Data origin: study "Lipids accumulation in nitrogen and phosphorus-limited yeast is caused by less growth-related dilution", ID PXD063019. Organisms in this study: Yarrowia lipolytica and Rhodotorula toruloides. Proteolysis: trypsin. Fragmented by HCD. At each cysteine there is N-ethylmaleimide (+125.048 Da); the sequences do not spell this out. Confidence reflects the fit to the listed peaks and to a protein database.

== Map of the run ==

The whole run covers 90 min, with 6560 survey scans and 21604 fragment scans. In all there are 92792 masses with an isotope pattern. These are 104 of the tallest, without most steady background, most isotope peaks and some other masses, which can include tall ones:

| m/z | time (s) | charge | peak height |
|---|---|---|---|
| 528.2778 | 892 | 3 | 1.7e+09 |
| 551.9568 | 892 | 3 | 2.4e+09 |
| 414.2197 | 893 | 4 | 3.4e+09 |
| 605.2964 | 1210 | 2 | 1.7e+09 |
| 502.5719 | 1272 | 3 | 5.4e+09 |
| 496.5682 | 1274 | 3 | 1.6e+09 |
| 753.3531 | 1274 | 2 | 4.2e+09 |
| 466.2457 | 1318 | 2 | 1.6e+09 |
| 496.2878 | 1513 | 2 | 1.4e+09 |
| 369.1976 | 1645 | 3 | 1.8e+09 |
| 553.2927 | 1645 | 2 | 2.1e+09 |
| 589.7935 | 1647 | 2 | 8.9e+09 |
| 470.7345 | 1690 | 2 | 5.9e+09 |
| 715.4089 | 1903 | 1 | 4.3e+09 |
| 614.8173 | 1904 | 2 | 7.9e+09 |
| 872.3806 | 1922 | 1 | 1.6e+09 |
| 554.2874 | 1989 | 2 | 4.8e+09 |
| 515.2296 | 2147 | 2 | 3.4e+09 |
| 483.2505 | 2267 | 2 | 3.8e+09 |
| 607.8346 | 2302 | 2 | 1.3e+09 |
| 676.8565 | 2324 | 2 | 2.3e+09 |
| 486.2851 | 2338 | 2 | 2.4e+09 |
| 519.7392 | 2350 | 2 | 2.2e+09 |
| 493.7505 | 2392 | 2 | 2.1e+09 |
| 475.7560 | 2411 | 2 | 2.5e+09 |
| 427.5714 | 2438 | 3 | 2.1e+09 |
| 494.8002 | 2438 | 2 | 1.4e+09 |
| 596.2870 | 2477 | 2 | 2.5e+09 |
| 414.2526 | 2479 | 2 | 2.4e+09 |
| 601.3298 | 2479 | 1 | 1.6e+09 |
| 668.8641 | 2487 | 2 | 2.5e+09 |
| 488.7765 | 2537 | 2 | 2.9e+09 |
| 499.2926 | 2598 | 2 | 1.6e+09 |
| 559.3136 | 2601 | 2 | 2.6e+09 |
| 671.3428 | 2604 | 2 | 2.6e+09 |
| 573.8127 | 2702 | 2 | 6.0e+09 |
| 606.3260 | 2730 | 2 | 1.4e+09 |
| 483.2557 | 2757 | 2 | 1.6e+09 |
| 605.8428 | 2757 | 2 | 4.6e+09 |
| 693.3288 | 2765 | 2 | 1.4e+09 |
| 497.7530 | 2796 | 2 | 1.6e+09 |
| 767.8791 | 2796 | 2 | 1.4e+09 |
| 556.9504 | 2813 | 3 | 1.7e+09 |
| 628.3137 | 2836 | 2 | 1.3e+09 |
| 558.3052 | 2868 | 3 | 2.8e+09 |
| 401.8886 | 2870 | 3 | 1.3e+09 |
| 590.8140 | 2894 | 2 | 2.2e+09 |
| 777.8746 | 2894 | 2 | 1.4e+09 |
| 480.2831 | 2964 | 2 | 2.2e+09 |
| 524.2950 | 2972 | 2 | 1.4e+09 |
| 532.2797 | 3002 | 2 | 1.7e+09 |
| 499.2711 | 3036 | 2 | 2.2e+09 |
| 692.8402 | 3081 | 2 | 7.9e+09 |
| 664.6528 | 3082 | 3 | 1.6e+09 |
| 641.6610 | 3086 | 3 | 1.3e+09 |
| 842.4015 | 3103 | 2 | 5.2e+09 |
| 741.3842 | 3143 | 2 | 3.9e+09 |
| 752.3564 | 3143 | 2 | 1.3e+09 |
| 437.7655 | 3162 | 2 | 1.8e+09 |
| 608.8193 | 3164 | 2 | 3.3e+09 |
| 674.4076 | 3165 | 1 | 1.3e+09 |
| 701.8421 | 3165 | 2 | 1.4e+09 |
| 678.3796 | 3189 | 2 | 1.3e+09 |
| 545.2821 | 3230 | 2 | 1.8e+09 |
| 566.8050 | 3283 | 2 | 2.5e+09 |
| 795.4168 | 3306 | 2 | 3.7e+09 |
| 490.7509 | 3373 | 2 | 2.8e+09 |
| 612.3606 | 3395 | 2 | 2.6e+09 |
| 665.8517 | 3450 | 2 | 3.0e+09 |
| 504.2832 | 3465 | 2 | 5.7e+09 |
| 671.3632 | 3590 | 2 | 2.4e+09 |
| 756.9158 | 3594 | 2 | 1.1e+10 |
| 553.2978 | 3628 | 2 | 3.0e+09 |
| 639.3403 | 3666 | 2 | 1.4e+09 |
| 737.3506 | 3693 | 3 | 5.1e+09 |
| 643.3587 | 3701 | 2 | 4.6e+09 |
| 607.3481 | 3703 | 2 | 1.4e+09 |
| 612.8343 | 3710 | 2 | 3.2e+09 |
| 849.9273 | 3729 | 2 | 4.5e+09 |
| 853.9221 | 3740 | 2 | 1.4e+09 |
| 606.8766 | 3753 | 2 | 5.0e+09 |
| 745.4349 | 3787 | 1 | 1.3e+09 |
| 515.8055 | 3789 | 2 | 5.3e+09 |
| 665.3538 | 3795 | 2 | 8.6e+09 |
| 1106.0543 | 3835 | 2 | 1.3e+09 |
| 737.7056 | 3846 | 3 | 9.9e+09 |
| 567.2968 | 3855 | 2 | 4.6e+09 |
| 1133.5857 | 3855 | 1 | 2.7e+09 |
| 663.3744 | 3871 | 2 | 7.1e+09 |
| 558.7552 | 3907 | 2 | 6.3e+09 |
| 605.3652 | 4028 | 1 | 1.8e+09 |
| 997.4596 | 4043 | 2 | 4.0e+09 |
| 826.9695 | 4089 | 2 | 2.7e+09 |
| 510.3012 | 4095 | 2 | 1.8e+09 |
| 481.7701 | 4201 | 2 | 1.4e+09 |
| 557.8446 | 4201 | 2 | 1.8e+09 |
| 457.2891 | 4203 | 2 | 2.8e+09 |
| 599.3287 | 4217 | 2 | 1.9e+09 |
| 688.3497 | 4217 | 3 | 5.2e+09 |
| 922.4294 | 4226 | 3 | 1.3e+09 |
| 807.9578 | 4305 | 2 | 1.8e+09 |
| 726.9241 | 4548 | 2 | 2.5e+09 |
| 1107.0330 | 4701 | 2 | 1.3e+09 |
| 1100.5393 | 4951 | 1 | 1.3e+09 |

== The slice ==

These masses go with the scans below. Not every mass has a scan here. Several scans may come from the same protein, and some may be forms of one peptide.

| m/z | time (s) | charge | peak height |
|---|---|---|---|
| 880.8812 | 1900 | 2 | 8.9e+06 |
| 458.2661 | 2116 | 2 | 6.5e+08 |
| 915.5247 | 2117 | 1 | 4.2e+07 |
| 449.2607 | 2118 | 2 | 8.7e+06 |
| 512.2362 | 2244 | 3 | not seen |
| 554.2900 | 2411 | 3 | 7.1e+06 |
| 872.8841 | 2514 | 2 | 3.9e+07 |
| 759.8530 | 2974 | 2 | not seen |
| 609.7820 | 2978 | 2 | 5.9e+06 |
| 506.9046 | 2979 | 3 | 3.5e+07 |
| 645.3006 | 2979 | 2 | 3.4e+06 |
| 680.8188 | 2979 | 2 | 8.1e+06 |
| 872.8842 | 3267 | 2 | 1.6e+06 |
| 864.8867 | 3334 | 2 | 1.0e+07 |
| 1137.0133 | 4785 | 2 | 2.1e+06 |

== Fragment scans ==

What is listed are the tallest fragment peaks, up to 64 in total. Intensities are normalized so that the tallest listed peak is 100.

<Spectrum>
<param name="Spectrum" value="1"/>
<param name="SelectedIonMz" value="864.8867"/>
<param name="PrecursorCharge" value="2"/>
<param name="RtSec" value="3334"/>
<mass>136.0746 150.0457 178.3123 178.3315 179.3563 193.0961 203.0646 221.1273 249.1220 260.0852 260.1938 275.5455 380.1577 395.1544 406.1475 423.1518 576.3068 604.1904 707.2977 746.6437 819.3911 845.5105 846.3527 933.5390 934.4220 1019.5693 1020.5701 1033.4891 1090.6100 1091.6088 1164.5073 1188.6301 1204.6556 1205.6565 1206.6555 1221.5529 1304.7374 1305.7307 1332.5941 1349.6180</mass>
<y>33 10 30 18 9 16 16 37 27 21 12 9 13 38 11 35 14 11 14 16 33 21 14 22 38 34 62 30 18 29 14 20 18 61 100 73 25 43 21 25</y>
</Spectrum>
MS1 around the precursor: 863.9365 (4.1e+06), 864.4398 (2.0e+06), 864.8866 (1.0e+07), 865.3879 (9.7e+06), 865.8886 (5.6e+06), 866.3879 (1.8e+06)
Marked peaks:
221.1273 → a(2)
249.1220 → b(2)
380.1577 → b(3)
576.3068 → y(6)
819.3911 → y(8)
934.4220 → y(9)
1033.4891 → y(10)
1221.5529 → y(12)
1332.5941 → y(13)-NH3
1349.6180 → y(13)
Ranking:
  TFMQGMVDNEGSVTGR (probable)
Protein: BY PROTMAP: gi|472583183|gb|EMS20837.1| mitochondrial import receptor subunit TOM40 [Rhodosporidium toruloides NP11] gi|647397407|emb|CDR40390.1| RHTO0S05e02762g1_1 [Rhodosporidium toruloides] (FGENESH: predicted gene_6.424, A0A0K3CK86)

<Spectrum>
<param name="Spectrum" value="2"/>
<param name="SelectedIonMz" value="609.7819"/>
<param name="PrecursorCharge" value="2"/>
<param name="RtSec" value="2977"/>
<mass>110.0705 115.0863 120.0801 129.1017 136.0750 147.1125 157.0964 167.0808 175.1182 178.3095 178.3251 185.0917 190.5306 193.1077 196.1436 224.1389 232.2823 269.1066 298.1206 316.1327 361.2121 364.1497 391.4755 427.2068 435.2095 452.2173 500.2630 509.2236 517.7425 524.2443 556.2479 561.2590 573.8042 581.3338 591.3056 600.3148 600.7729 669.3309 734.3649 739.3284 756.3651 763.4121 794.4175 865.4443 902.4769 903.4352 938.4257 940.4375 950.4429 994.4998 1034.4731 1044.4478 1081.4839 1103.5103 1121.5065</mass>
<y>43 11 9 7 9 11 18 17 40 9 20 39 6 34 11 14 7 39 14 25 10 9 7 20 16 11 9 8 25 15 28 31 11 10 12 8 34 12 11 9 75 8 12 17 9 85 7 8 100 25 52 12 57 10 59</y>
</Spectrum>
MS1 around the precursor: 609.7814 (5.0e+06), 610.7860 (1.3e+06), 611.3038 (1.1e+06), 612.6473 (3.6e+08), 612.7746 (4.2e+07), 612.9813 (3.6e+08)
Marked peaks:
110.0705 → imm H
120.0801 → imm F
157.0964 → a(2)
167.0808 → b(2)-H2O
175.1182 → y(1)
185.0917 → b(2)
298.1206 → b(3)-H2O
316.1327 → b(3)
427.2068 → y(3)
452.2173 → y(7)²⁺
509.2236 → y(8)-NH3²⁺
517.7425 → y(8)²⁺
556.2479 → y(4)
561.2590 → y(9)²⁺
600.7729 → prec-H2O²⁺
669.3309 → y(5)
739.3284 → y(6)-NH3
756.3651 → y(6)
903.4352 → y(7)
1034.4731 → y(8)
1044.4478 → b(9)
1103.5103 → y(9)-H2O
1121.5065 → y(9)
Ranking:
  PSMFSLEHDR (confident)
Protein: BY PROTMAP: gi|472583183|gb|EMS20837.1| mitochondrial import receptor subunit TOM40 [Rhodosporidium toruloides NP11] gi|647397407|emb|CDR40390.1| RHTO0S05e02762g1_1 [Rhodosporidium toruloides] (FGENESH: predicted gene_6.424, A0A0K3CK86)

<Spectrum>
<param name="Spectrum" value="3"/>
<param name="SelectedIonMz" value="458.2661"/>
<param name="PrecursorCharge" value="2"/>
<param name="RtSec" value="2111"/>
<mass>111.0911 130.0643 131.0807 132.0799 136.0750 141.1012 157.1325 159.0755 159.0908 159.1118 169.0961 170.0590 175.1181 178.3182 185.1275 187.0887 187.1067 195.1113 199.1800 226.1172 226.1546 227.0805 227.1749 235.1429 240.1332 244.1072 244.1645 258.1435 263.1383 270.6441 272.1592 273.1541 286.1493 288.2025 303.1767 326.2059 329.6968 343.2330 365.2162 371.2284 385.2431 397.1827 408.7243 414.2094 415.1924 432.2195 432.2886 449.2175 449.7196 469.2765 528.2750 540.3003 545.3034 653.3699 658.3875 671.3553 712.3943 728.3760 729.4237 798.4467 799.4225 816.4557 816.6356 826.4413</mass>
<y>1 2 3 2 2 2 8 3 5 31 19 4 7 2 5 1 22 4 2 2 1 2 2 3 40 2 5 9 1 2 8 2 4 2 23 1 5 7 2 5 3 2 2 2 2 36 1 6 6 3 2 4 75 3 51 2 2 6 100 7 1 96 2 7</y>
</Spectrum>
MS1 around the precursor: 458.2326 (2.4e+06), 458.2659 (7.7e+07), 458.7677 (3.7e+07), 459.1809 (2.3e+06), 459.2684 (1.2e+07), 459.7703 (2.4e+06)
Marked peaks:
131.0807 → int SA-CO
157.1325 → int AL-CO
159.0755 → int SA
159.1118 → a(2)
169.0961 → b(2)-H2O
175.1181 → y(1)
185.1275 → int AL
187.1067 → b(2)
199.1800 → int LL-CO
227.1749 → int LL
240.1332 → b(3)-H2O
258.1435 → b(3)
272.1592 → int SAL
273.1541 → y(4)²⁺
286.1493 → y(2)-NH3
303.1767 → y(2)
329.6968 → y(5)²⁺
343.2330 → a(4)
365.2162 → y(6)²⁺
371.2284 → b(4)
385.2431 → int SALL
414.2094 → y(3)-H2O
415.1924 → y(3)-NH3
432.2195 → y(3)
528.2750 → y(4)-NH3
545.3034 → y(4)
658.3875 → y(5)
712.3943 → y(6)-NH3
729.4237 → y(6)
798.4467 → y(7)-H2O
799.4225 → y(7)-NH3
816.4557 → y(7)
Ranking:
  VSALLEQR (confident)
Protein: BY PROTMAP: gi|472583183|gb|EMS20837.1| mitochondrial import receptor subunit TOM40 [Rhodosporidium toruloides NP11] gi|647397407|emb|CDR40390.1| RHTO0S05e02762g1_1 [Rhodosporidium toruloides] (FGENESH: predicted gene_6.424, A0A0K3CK86)

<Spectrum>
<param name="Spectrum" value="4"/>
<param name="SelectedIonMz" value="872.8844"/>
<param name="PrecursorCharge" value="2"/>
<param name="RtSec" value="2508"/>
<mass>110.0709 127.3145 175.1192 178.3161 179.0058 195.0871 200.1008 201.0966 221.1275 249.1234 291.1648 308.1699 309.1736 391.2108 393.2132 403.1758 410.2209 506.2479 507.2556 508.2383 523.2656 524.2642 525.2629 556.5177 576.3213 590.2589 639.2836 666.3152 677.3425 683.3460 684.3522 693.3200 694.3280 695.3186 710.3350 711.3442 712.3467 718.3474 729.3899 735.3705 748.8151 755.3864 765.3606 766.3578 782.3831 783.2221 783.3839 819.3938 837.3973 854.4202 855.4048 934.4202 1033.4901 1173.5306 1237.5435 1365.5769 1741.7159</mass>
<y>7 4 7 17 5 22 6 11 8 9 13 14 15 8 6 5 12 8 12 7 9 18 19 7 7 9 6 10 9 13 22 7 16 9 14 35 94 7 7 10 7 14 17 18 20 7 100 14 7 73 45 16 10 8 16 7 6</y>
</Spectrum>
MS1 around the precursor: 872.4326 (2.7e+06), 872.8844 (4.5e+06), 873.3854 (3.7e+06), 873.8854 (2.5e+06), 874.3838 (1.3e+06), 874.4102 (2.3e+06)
Against scan 1, the neutral mass is about 16.00 Da heavier. Recurring here: scan 1's b(2), y(8), y(9) and y(10). Moved by the same mass: scan 1's y(12) to 1237.5435.
Marked peaks:
175.1192 → y(1)
221.1275 → a(2)
249.1234 → b(2)
508.2383 → y(10)-H2O²⁺
819.3938 → y(8)
934.4202 → y(9)
1033.4901 → y(10)
1237.5435 → y(12)
Ranking:
  TFMQGM(ox)VDNEGSVTGR (probable)
Protein: BY PROTMAP: gi|472583183|gb|EMS20837.1| mitochondrial import receptor subunit TOM40 [Rhodosporidium toruloides NP11] gi|647397407|emb|CDR40390.1| RHTO0S05e02762g1_1 [Rhodosporidium toruloides] (FGENESH: predicted gene_6.424, A0A0K3CK86)

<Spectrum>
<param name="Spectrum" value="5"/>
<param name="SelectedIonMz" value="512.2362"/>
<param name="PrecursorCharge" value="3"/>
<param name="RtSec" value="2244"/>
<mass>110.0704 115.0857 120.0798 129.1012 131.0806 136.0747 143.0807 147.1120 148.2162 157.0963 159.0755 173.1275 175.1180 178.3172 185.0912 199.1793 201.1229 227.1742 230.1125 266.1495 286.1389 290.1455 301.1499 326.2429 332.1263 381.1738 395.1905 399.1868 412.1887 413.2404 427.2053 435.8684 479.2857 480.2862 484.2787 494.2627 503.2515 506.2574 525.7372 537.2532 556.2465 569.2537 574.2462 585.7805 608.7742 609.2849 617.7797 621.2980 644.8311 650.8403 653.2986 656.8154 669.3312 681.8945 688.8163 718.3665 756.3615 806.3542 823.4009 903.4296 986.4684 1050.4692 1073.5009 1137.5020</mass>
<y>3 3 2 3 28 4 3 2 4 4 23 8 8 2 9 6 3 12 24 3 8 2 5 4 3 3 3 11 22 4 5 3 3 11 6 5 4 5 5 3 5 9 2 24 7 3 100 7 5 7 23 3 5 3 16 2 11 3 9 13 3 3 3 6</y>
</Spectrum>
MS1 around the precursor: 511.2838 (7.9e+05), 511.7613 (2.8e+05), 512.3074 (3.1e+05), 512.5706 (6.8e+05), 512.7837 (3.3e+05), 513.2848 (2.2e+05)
Compared with scan 2, the neutral mass is about 316.14 Da heavier. Shared peaks include scan 2's y(1), y(3), y(4), y(5), y(6) and y(7).
Marked peaks:
110.0704 → imm H
115.0857 → int AA-CO
120.0798 → imm F
131.0806 → a(2)
143.0807 → int AA
157.0963 → int PS-CO
159.0755 → b(2)
173.1275 → int SL-CO
175.1180 → y(1)
185.0912 → int PS
201.1229 → int SL
230.1125 → b(3)
290.1455 → y(2)
301.1499 → b(4)
332.1263 → int PSM(ox)
427.2053 → y(3)
435.8684 → y(11)³⁺
525.7372 → y(8)²⁺
537.2532 → y(9)-CH4SO²⁺
556.2465 → y(4)
569.2537 → y(9)²⁺
585.7805 → y(10)-CH4SO²⁺
608.7742 → y(10)-H2O²⁺
617.7797 → y(10)²⁺
621.2980 → y(11)-CH4SO²⁺
653.2986 → y(11)²⁺
656.8154 → y(12)-CH4SO²⁺
669.3312 → y(5)
688.8163 → y(12)²⁺
756.3615 → y(6)
903.4296 → y(7)
986.4684 → y(8)-CH4SO
1050.4692 → y(8)
1073.5009 → y(9)-CH4SO
1137.5020 → y(9)
Ranking:
  SAAAPSM(ox)FSLEHDR (confident)
Protein: BY PROTMAP: gi|472583183|gb|EMS20837.1| mitochondrial import receptor subunit TOM40 [Rhodosporidium toruloides NP11] gi|647397407|emb|CDR40390.1| RHTO0S05e02762g1_1 [Rhodosporidium toruloides] (FGENESH: predicted gene_6.424, A0A0K3CK86)

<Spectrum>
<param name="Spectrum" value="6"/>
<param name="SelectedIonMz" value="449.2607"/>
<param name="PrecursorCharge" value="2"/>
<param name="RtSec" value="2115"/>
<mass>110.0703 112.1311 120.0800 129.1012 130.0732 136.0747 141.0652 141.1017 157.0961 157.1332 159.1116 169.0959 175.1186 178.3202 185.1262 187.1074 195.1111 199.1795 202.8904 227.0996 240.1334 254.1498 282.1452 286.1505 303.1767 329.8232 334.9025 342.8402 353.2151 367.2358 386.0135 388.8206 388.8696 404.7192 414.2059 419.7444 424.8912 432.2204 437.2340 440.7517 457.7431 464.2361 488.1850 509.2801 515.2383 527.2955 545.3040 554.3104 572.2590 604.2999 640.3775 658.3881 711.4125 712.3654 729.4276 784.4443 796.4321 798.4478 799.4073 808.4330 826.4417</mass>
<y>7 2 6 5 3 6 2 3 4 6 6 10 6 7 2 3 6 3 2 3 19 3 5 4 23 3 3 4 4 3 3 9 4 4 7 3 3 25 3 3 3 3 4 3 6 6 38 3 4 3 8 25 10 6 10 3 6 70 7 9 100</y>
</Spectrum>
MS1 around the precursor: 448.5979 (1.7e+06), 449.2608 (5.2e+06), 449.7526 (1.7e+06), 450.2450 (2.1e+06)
Compared with scan 3, this peptide measures about 18.01 Da lighter. Recurring here: scan 3's y(1), y(2), y(3), y(4), y(5) and y(6). Shifted by that mass: scan 3's b(2) to 169.0959, b(3) to 240.1334, b(4) to 353.2151, y(7) to 798.4478.
Marked peaks:
141.0652 → int S(-h2o)A
141.1017 → a(2)
157.1332 → int AL-CO
169.0959 → b(2)
175.1186 → y(1)
185.1262 → int AL
240.1334 → b(3)
254.1498 → int S(-h2o)AL
286.1505 → y(2)-NH3
303.1767 → y(2)
353.2151 → b(4)
367.2358 → int S(-h2o)ALL
414.2059 → y(3)-H2O
432.2204 → y(3)
440.7517 → prec-NH3²⁺
527.2955 → y(4)-H2O
545.3040 → y(4)
640.3775 → y(5)-H2O
658.3881 → y(5)
711.4125 → y(6)-H2O
729.4276 → y(6)
798.4478 → y(7)
Ranking:
  VS(-h2o)ALLEQR (probable)
Protein: BY PROTMAP: gi|472583183|gb|EMS20837.1| mitochondrial import receptor subunit TOM40 [Rhodosporidium toruloides NP11] gi|647397407|emb|CDR40390.1| RHTO0S05e02762g1_1 [Rhodosporidium toruloides] (FGENESH: predicted gene_6.424, A0A0K3CK86)

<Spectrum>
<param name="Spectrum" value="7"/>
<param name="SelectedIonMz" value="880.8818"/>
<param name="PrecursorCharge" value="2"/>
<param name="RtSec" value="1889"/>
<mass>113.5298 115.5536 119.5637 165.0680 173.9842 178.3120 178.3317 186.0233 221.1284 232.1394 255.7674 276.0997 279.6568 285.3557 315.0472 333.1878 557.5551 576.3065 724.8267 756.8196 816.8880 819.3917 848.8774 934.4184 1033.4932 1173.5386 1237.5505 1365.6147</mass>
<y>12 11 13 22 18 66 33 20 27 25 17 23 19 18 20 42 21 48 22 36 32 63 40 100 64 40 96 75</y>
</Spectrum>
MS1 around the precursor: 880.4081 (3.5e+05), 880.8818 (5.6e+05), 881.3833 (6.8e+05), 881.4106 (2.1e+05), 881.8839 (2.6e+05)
Against scan 4, the neutral mass is about 15.99 Da heavier. The peaks in common include scan 4's y(8), y(9), y(10) and y(12).
Marked peaks:
221.1284 → a(2)
232.1394 → y(2)
276.0997 → int M(ox)Q
333.1878 → y(3)
576.3065 → y(6)
724.8267 → y(14)-CH4SO²⁺
756.8196 → y(14)²⁺
819.3917 → y(8)
848.8774 → prec-CH4SO²⁺
934.4184 → y(9)
1033.4932 → y(10)
1173.5386 → y(12)-CH4SO
1237.5505 → y(12)
1365.6147 → y(13)
Ranking:
  TFM(ox)QGM(ox)VDNEGSVTGR (confident)
Protein: BY PROTMAP: gi|472583183|gb|EMS20837.1| mitochondrial import receptor subunit TOM40 [Rhodosporidium toruloides NP11] gi|647397407|emb|CDR40390.1| RHTO0S05e02762g1_1 [Rhodosporidium toruloides] (FGENESH: predicted gene_6.424, A0A0K3CK86)

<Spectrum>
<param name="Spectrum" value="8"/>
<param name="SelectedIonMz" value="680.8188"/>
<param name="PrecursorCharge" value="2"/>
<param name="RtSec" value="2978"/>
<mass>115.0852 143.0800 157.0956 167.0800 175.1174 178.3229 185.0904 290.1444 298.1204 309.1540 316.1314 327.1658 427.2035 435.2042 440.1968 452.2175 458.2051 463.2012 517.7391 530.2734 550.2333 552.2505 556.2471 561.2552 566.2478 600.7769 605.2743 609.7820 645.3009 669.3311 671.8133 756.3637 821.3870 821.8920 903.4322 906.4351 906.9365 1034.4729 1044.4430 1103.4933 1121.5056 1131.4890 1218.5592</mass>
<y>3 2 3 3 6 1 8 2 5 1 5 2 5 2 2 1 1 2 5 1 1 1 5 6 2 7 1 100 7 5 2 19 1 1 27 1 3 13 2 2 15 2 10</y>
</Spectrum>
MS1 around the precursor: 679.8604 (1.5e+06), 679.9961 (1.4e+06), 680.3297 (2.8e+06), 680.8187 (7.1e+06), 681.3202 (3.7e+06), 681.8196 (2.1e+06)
Against scan 2, the neutral mass is about 142.07 Da heavier. The two peak together, so the shorter may have broken off the longer in the ion source. The peaks in common include that scan's y(5), y(6), y(7), y(7)²⁺, y(8), y(8)²⁺, y(9) and y(9)²⁺. Moved by the same mass: scan 2's b(2) to 327.1658 (b(4) here), b(3) to 458.2051 (b(5) here).
Marked peaks:
115.0852 → a(2)
143.0800 → b(2)
157.0956 → int PS-CO
167.0800 → int PS-H2O
175.1174 → y(1)
185.0904 → int PS
290.1444 → y(2)
298.1204 → int PSM-H2O
309.1540 → b(4)-H2O
316.1314 → int PSM
327.1658 → b(4)
427.2035 → y(3)
440.1968 → b(5)-H2O
452.2175 → y(7)²⁺
458.2051 → b(5)
463.2012 → int PSMF
517.7391 → y(8)²⁺
550.2333 → int PSMFS
552.2505 → y(9)-H2O²⁺
556.2471 → y(4)
561.2552 → y(9)²⁺
600.7769 → y(10)-H2O²⁺
605.2743 → b(6)
609.7820 → y(10)²⁺
645.3009 → y(11)²⁺
669.3311 → y(5)
671.8133 → prec-H2O²⁺
756.3637 → y(6)
903.4322 → y(7)
1034.4729 → y(8)
1103.4933 → y(9)-H2O
1121.5056 → y(9)
1218.5592 → y(10)
Ranking:
  AAPSMFSLEHDR (confident)
Protein: BY PROTMAP: gi|472583183|gb|EMS20837.1| mitochondrial import receptor subunit TOM40 [Rhodosporidium toruloides NP11] gi|647397407|emb|CDR40390.1| RHTO0S05e02762g1_1 [Rhodosporidium toruloides] (FGENESH: predicted gene_6.424, A0A0K3CK86)

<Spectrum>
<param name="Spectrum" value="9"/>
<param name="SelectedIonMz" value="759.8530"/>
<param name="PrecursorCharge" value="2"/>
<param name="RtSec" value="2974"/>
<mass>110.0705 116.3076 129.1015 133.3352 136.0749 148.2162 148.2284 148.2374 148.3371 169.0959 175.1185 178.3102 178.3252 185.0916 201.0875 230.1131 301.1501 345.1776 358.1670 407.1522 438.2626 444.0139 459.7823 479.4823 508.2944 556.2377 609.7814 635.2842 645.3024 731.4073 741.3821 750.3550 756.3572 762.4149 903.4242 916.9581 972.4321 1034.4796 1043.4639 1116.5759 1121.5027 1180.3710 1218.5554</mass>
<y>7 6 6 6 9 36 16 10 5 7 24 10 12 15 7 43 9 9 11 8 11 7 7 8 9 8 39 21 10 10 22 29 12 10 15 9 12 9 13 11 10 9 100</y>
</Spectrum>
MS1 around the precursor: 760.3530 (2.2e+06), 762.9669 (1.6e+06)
Relative to scan 5, the neutral mass is about 16.00 Da lighter. Recurring here: that scan's b(3), b(4), y(1), y(6) and y(7). Shifted by that mass, divided by the ion's charge: that scan's y(8) to 1034.4796, y(9) to 1121.5027, y(10)²⁺ to 609.7814, y(11)²⁺ to 645.3024.
Marked peaks:
110.0705 → imm H
169.0959 → int AP
175.1185 → y(1)
185.0916 → int PS
230.1131 → b(3)
301.1501 → b(4)
609.7814 → y(10)²⁺
645.3024 → y(11)²⁺
756.3572 → y(6)
903.4242 → y(7)
1034.4796 → y(8)
1121.5027 → y(9)
1218.5554 → y(10)
Ranking:
  SAAAPSMFSLEHDR (confident)
Protein: BY PROTMAP: gi|472583183|gb|EMS20837.1| mitochondrial import receptor subunit TOM40 [Rhodosporidium toruloides NP11] gi|647397407|emb|CDR40390.1| RHTO0S05e02762g1_1 [Rhodosporidium toruloides] (FGENESH: predicted gene_6.424, A0A0K3CK86)

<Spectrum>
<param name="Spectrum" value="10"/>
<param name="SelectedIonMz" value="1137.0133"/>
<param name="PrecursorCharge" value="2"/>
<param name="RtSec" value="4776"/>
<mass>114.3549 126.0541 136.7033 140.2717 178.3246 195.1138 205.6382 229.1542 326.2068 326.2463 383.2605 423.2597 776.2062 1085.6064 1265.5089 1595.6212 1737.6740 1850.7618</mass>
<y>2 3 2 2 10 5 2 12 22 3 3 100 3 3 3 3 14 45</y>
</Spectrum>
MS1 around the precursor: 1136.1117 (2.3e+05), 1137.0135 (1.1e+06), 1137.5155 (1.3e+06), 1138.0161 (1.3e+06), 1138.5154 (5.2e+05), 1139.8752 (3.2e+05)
Marked peaks:
195.1138 → int PP
229.1542 → y(2)
326.2068 → y(3)
423.2597 → y(4)
1595.6212 → b(15)
1737.6740 → b(17)
1850.7618 → b(18)
Ranking:
  SSEDAMAYAMNHSAEAAIPPPL (possible)
Protein: BY PROTMAP: gi|472583183|gb|EMS20837.1| mitochondrial import receptor subunit TOM40 [Rhodosporidium toruloides NP11] gi|647397407|emb|CDR40390.1| RHTO0S05e02762g1_1 [Rhodosporidium toruloides] (FGENESH: predicted gene_6.424, A0A0K3CK86), if the peptide is right

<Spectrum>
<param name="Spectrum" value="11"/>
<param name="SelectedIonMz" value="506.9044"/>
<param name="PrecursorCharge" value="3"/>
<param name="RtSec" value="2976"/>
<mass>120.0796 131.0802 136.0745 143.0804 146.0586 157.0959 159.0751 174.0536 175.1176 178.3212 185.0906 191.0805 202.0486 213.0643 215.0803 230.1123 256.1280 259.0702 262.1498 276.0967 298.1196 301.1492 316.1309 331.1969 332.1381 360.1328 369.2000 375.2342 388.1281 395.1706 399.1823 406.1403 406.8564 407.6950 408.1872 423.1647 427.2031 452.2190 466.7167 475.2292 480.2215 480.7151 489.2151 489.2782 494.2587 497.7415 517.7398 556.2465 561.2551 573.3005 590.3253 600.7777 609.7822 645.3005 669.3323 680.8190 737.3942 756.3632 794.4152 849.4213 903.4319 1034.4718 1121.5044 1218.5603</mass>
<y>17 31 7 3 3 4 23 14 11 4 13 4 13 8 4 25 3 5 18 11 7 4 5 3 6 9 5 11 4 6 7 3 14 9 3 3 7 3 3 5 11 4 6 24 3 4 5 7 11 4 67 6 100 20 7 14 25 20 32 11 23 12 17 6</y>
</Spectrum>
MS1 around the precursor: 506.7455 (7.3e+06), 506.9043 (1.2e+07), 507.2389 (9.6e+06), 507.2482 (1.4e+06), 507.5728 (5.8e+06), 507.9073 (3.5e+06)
The same neutral mass as scan 9, in a different charge state and at about the same time. Recurring here: scan 9's y(1), y(6), y(7), y(8), y(9), y(10), y(10)²⁺ and y(11)²⁺.
Marked peaks:
120.0796 → imm F
131.0802 → a(2)
143.0804 → int AA
157.0959 → int PS-CO
159.0751 → b(2)
175.1176 → y(1)
185.0906 → int PS
230.1123 → b(3)
256.1280 → int APS
298.1196 → int PSM-H2O
301.1492 → b(4)
316.1309 → int PSM
427.2031 → y(3)
452.2190 → y(7)²⁺
517.7398 → y(8)²⁺
556.2465 → y(4)
561.2551 → y(9)²⁺
600.7777 → y(10)-H2O²⁺
609.7822 → y(10)²⁺
645.3005 → y(11)²⁺
669.3323 → y(5)
680.8190 → y(12)²⁺
756.3632 → y(6)
903.4319 → y(7)
1034.4718 → y(8)
1121.5044 → y(9)
1218.5603 → y(10)
Ranking:
  SAAAPSMFSLEHDR (confident)
Protein: BY PROTMAP: gi|472583183|gb|EMS20837.1| mitochondrial import receptor subunit TOM40 [Rhodosporidium toruloides NP11] gi|647397407|emb|CDR40390.1| RHTO0S05e02762g1_1 [Rhodosporidium toruloides] (FGENESH: predicted gene_6.424, A0A0K3CK86)

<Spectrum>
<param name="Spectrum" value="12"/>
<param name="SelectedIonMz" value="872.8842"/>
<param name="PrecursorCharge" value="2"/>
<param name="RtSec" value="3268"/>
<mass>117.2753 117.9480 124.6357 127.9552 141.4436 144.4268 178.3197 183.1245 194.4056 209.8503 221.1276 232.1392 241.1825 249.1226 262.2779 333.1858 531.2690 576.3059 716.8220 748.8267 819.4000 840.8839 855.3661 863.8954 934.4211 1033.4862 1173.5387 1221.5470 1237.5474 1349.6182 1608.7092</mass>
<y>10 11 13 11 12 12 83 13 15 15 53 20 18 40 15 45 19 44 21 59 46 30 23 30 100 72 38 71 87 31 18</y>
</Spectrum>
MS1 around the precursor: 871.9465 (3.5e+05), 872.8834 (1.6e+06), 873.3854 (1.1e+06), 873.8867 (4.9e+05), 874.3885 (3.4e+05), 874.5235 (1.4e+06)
Same precursor as scan 4, but 13 min later. A modification may sit on another residue here, which would move the fragments between the two sites. The peaks in common include that scan's b(2), y(8), y(9) and y(10).
Marked peaks:
221.1276 → a(2)
232.1392 → y(2)
249.1226 → b(2)
333.1858 → y(3)
576.3059 → y(6)
716.8220 → y(14)-CH4SO²⁺
748.8267 → y(14)²⁺
819.4000 → y(8)
840.8839 → prec-CH4SO²⁺
934.4211 → y(9)
1033.4862 → y(10)
1221.5470 → y(12)
1349.6182 → y(13)
Ranking:
  TFM(ox)QGMVDNEGSVTGR (probable)
  TFMQGM(ox)VDNEGSVTGR (unlikely)
The peaks do not settle the modification site.
Protein: BY PROTMAP: gi|472583183|gb|EMS20837.1| mitochondrial import receptor subunit TOM40 [Rhodosporidium toruloides NP11] gi|647397407|emb|CDR40390.1| RHTO0S05e02762g1_1 [Rhodosporidium toruloides] (FGENESH: predicted gene_6.424, A0A0K3CK86)

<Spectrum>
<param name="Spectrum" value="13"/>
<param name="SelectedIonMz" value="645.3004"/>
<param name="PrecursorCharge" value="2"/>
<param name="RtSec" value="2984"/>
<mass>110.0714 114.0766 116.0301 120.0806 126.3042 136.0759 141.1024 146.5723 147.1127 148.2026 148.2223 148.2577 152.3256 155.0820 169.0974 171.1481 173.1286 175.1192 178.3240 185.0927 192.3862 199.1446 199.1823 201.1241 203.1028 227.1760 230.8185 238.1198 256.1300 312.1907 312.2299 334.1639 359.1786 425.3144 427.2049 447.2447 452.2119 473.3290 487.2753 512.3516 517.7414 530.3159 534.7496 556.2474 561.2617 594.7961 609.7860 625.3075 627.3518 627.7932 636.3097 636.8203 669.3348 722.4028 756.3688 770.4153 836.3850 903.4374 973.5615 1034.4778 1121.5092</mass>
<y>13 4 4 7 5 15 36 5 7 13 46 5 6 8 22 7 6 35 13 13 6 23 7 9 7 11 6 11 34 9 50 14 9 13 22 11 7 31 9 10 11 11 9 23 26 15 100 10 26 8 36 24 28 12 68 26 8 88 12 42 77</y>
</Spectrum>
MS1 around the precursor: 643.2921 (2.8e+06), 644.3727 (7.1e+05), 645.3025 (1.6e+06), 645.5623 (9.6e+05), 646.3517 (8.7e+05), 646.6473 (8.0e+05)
Relative to scan 8, this peptide measures about 71.04 Da lighter. The two peak together, so the shorter may have broken off the longer in the ion source. Recurring here: that scan's y(5), y(6), y(7), y(8), y(8)²⁺, y(9), y(9)²⁺ and y(10)²⁺. Moved by the same mass: scan 8's b(4) to 256.1300 (b(3) here).
Marked peaks:
110.0714 → imm H
120.0806 → imm F
141.1024 → a(2)
169.0974 → b(2)
173.1286 → int SL-CO
175.1192 → y(1)
185.0927 → int PS
201.1241 → int SL
238.1198 → b(3)-H2O
256.1300 → b(3)
427.2049 → y(3)
517.7414 → y(8)²⁺
556.2474 → y(4)
561.2617 → y(9)²⁺
609.7860 → y(10)²⁺
669.3348 → y(5)
756.3688 → y(6)
903.4374 → y(7)
1034.4778 → y(8)
1121.5092 → y(9)
Ranking:
  APSMFSLEHDR (confident)
Protein: BY PROTMAP: gi|472583183|gb|EMS20837.1| mitochondrial import receptor subunit TOM40 [Rhodosporidium toruloides NP11] gi|647397407|emb|CDR40390.1| RHTO0S05e02762g1_1 [Rhodosporidium toruloides] (FGENESH: predicted gene_6.424, A0A0K3CK86)

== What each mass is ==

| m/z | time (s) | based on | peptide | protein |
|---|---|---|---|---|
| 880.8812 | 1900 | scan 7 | TFM(ox)QGM(ox)VDNEGSVTGR | BY PROTMAP: gi|472583183|gb|EMS20837.1| mitochondrial import receptor subunit TOM40 [Rhodosporidium toruloides NP11] gi|647397407|emb|CDR40390.1| RHTO0S05e02762g1_1 [Rhodosporidium toruloides] (A0A0K3CK86) |
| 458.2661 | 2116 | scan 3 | VSALLEQR | BY PROTMAP: gi|472583183|gb|EMS20837.1| mitochondrial import receptor subunit TOM40 [Rhodosporidium toruloides NP11] gi|647397407|emb|CDR40390.1| RHTO0S05e02762g1_1 [Rhodosporidium toruloides] (A0A0K3CK86) |
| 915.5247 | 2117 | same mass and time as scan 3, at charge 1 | VSALLEQR | BY PROTMAP: gi|472583183|gb|EMS20837.1| mitochondrial import receptor subunit TOM40 [Rhodosporidium toruloides NP11] gi|647397407|emb|CDR40390.1| RHTO0S05e02762g1_1 [Rhodosporidium toruloides] (A0A0K3CK86) |
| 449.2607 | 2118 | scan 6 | VS(-h2o)ALLEQR | BY PROTMAP: gi|472583183|gb|EMS20837.1| mitochondrial import receptor subunit TOM40 [Rhodosporidium toruloides NP11] gi|647397407|emb|CDR40390.1| RHTO0S05e02762g1_1 [Rhodosporidium toruloides] (A0A0K3CK86) |
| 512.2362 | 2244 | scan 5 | SAAAPSM(ox)FSLEHDR | BY PROTMAP: gi|472583183|gb|EMS20837.1| mitochondrial import receptor subunit TOM40 [Rhodosporidium toruloides NP11] gi|647397407|emb|CDR40390.1| RHTO0S05e02762g1_1 [Rhodosporidium toruloides] (A0A0K3CK86) |
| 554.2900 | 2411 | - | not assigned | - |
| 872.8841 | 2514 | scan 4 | TFMQGM(ox)VDNEGSVTGR | BY PROTMAP: gi|472583183|gb|EMS20837.1| mitochondrial import receptor subunit TOM40 [Rhodosporidium toruloides NP11] gi|647397407|emb|CDR40390.1| RHTO0S05e02762g1_1 [Rhodosporidium toruloides] (A0A0K3CK86) |
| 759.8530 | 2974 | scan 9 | SAAAPSMFSLEHDR | BY PROTMAP: gi|472583183|gb|EMS20837.1| mitochondrial import receptor subunit TOM40 [Rhodosporidium toruloides NP11] gi|647397407|emb|CDR40390.1| RHTO0S05e02762g1_1 [Rhodosporidium toruloides] (A0A0K3CK86) |
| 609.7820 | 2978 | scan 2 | PSMFSLEHDR | BY PROTMAP: gi|472583183|gb|EMS20837.1| mitochondrial import receptor subunit TOM40 [Rhodosporidium toruloides NP11] gi|647397407|emb|CDR40390.1| RHTO0S05e02762g1_1 [Rhodosporidium toruloides] (A0A0K3CK86) |
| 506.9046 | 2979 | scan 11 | SAAAPSMFSLEHDR | BY PROTMAP: gi|472583183|gb|EMS20837.1| mitochondrial import receptor subunit TOM40 [Rhodosporidium toruloides NP11] gi|647397407|emb|CDR40390.1| RHTO0S05e02762g1_1 [Rhodosporidium toruloides] (A0A0K3CK86) |
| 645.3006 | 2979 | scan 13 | APSMFSLEHDR | BY PROTMAP: gi|472583183|gb|EMS20837.1| mitochondrial import receptor subunit TOM40 [Rhodosporidium toruloides NP11] gi|647397407|emb|CDR40390.1| RHTO0S05e02762g1_1 [Rhodosporidium toruloides] (A0A0K3CK86) |
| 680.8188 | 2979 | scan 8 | AAPSMFSLEHDR | BY PROTMAP: gi|472583183|gb|EMS20837.1| mitochondrial import receptor subunit TOM40 [Rhodosporidium toruloides NP11] gi|647397407|emb|CDR40390.1| RHTO0S05e02762g1_1 [Rhodosporidium toruloides] (A0A0K3CK86) |
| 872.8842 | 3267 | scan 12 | TFM(ox)QGMVDNEGSVTGR (site uncertain) | BY PROTMAP: gi|472583183|gb|EMS20837.1| mitochondrial import receptor subunit TOM40 [Rhodosporidium toruloides NP11] gi|647397407|emb|CDR40390.1| RHTO0S05e02762g1_1 [Rhodosporidium toruloides] (A0A0K3CK86) |
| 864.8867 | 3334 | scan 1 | TFMQGMVDNEGSVTGR | BY PROTMAP: gi|472583183|gb|EMS20837.1| mitochondrial import receptor subunit TOM40 [Rhodosporidium toruloides NP11] gi|647397407|emb|CDR40390.1| RHTO0S05e02762g1_1 [Rhodosporidium toruloides] (A0A0K3CK86) |
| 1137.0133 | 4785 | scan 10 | SSEDAMAYAMNHSAEAAIPPPL (uncertain) | BY PROTMAP: gi|472583183|gb|EMS20837.1| mitochondrial import receptor subunit TOM40 [Rhodosporidium toruloides NP11] gi|647397407|emb|CDR40390.1| RHTO0S05e02762g1_1 [Rhodosporidium toruloides] (A0A0K3CK86), if the peptide is right |

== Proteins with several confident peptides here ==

- Scans 1, 2, 3, 4, 5, 6, 7, 8, 9, 11, 12 and 13: 6 peptides of BY PROTMAP: gi|472583183|gb|EMS20837.1| mitochondrial import receptor subunit TOM40 [Rhodosporidium toruloides NP11] gi|647397407|emb|CDR40390.1| RHTO0S05e02762g1_1 [Rhodosporidium toruloides] (FGENESH: predicted gene_6.424, A0A0K3CK86). These scans cover residues 124-139, 159-172 and 317-324 of its 376 residues. Scan 10 may belong here too.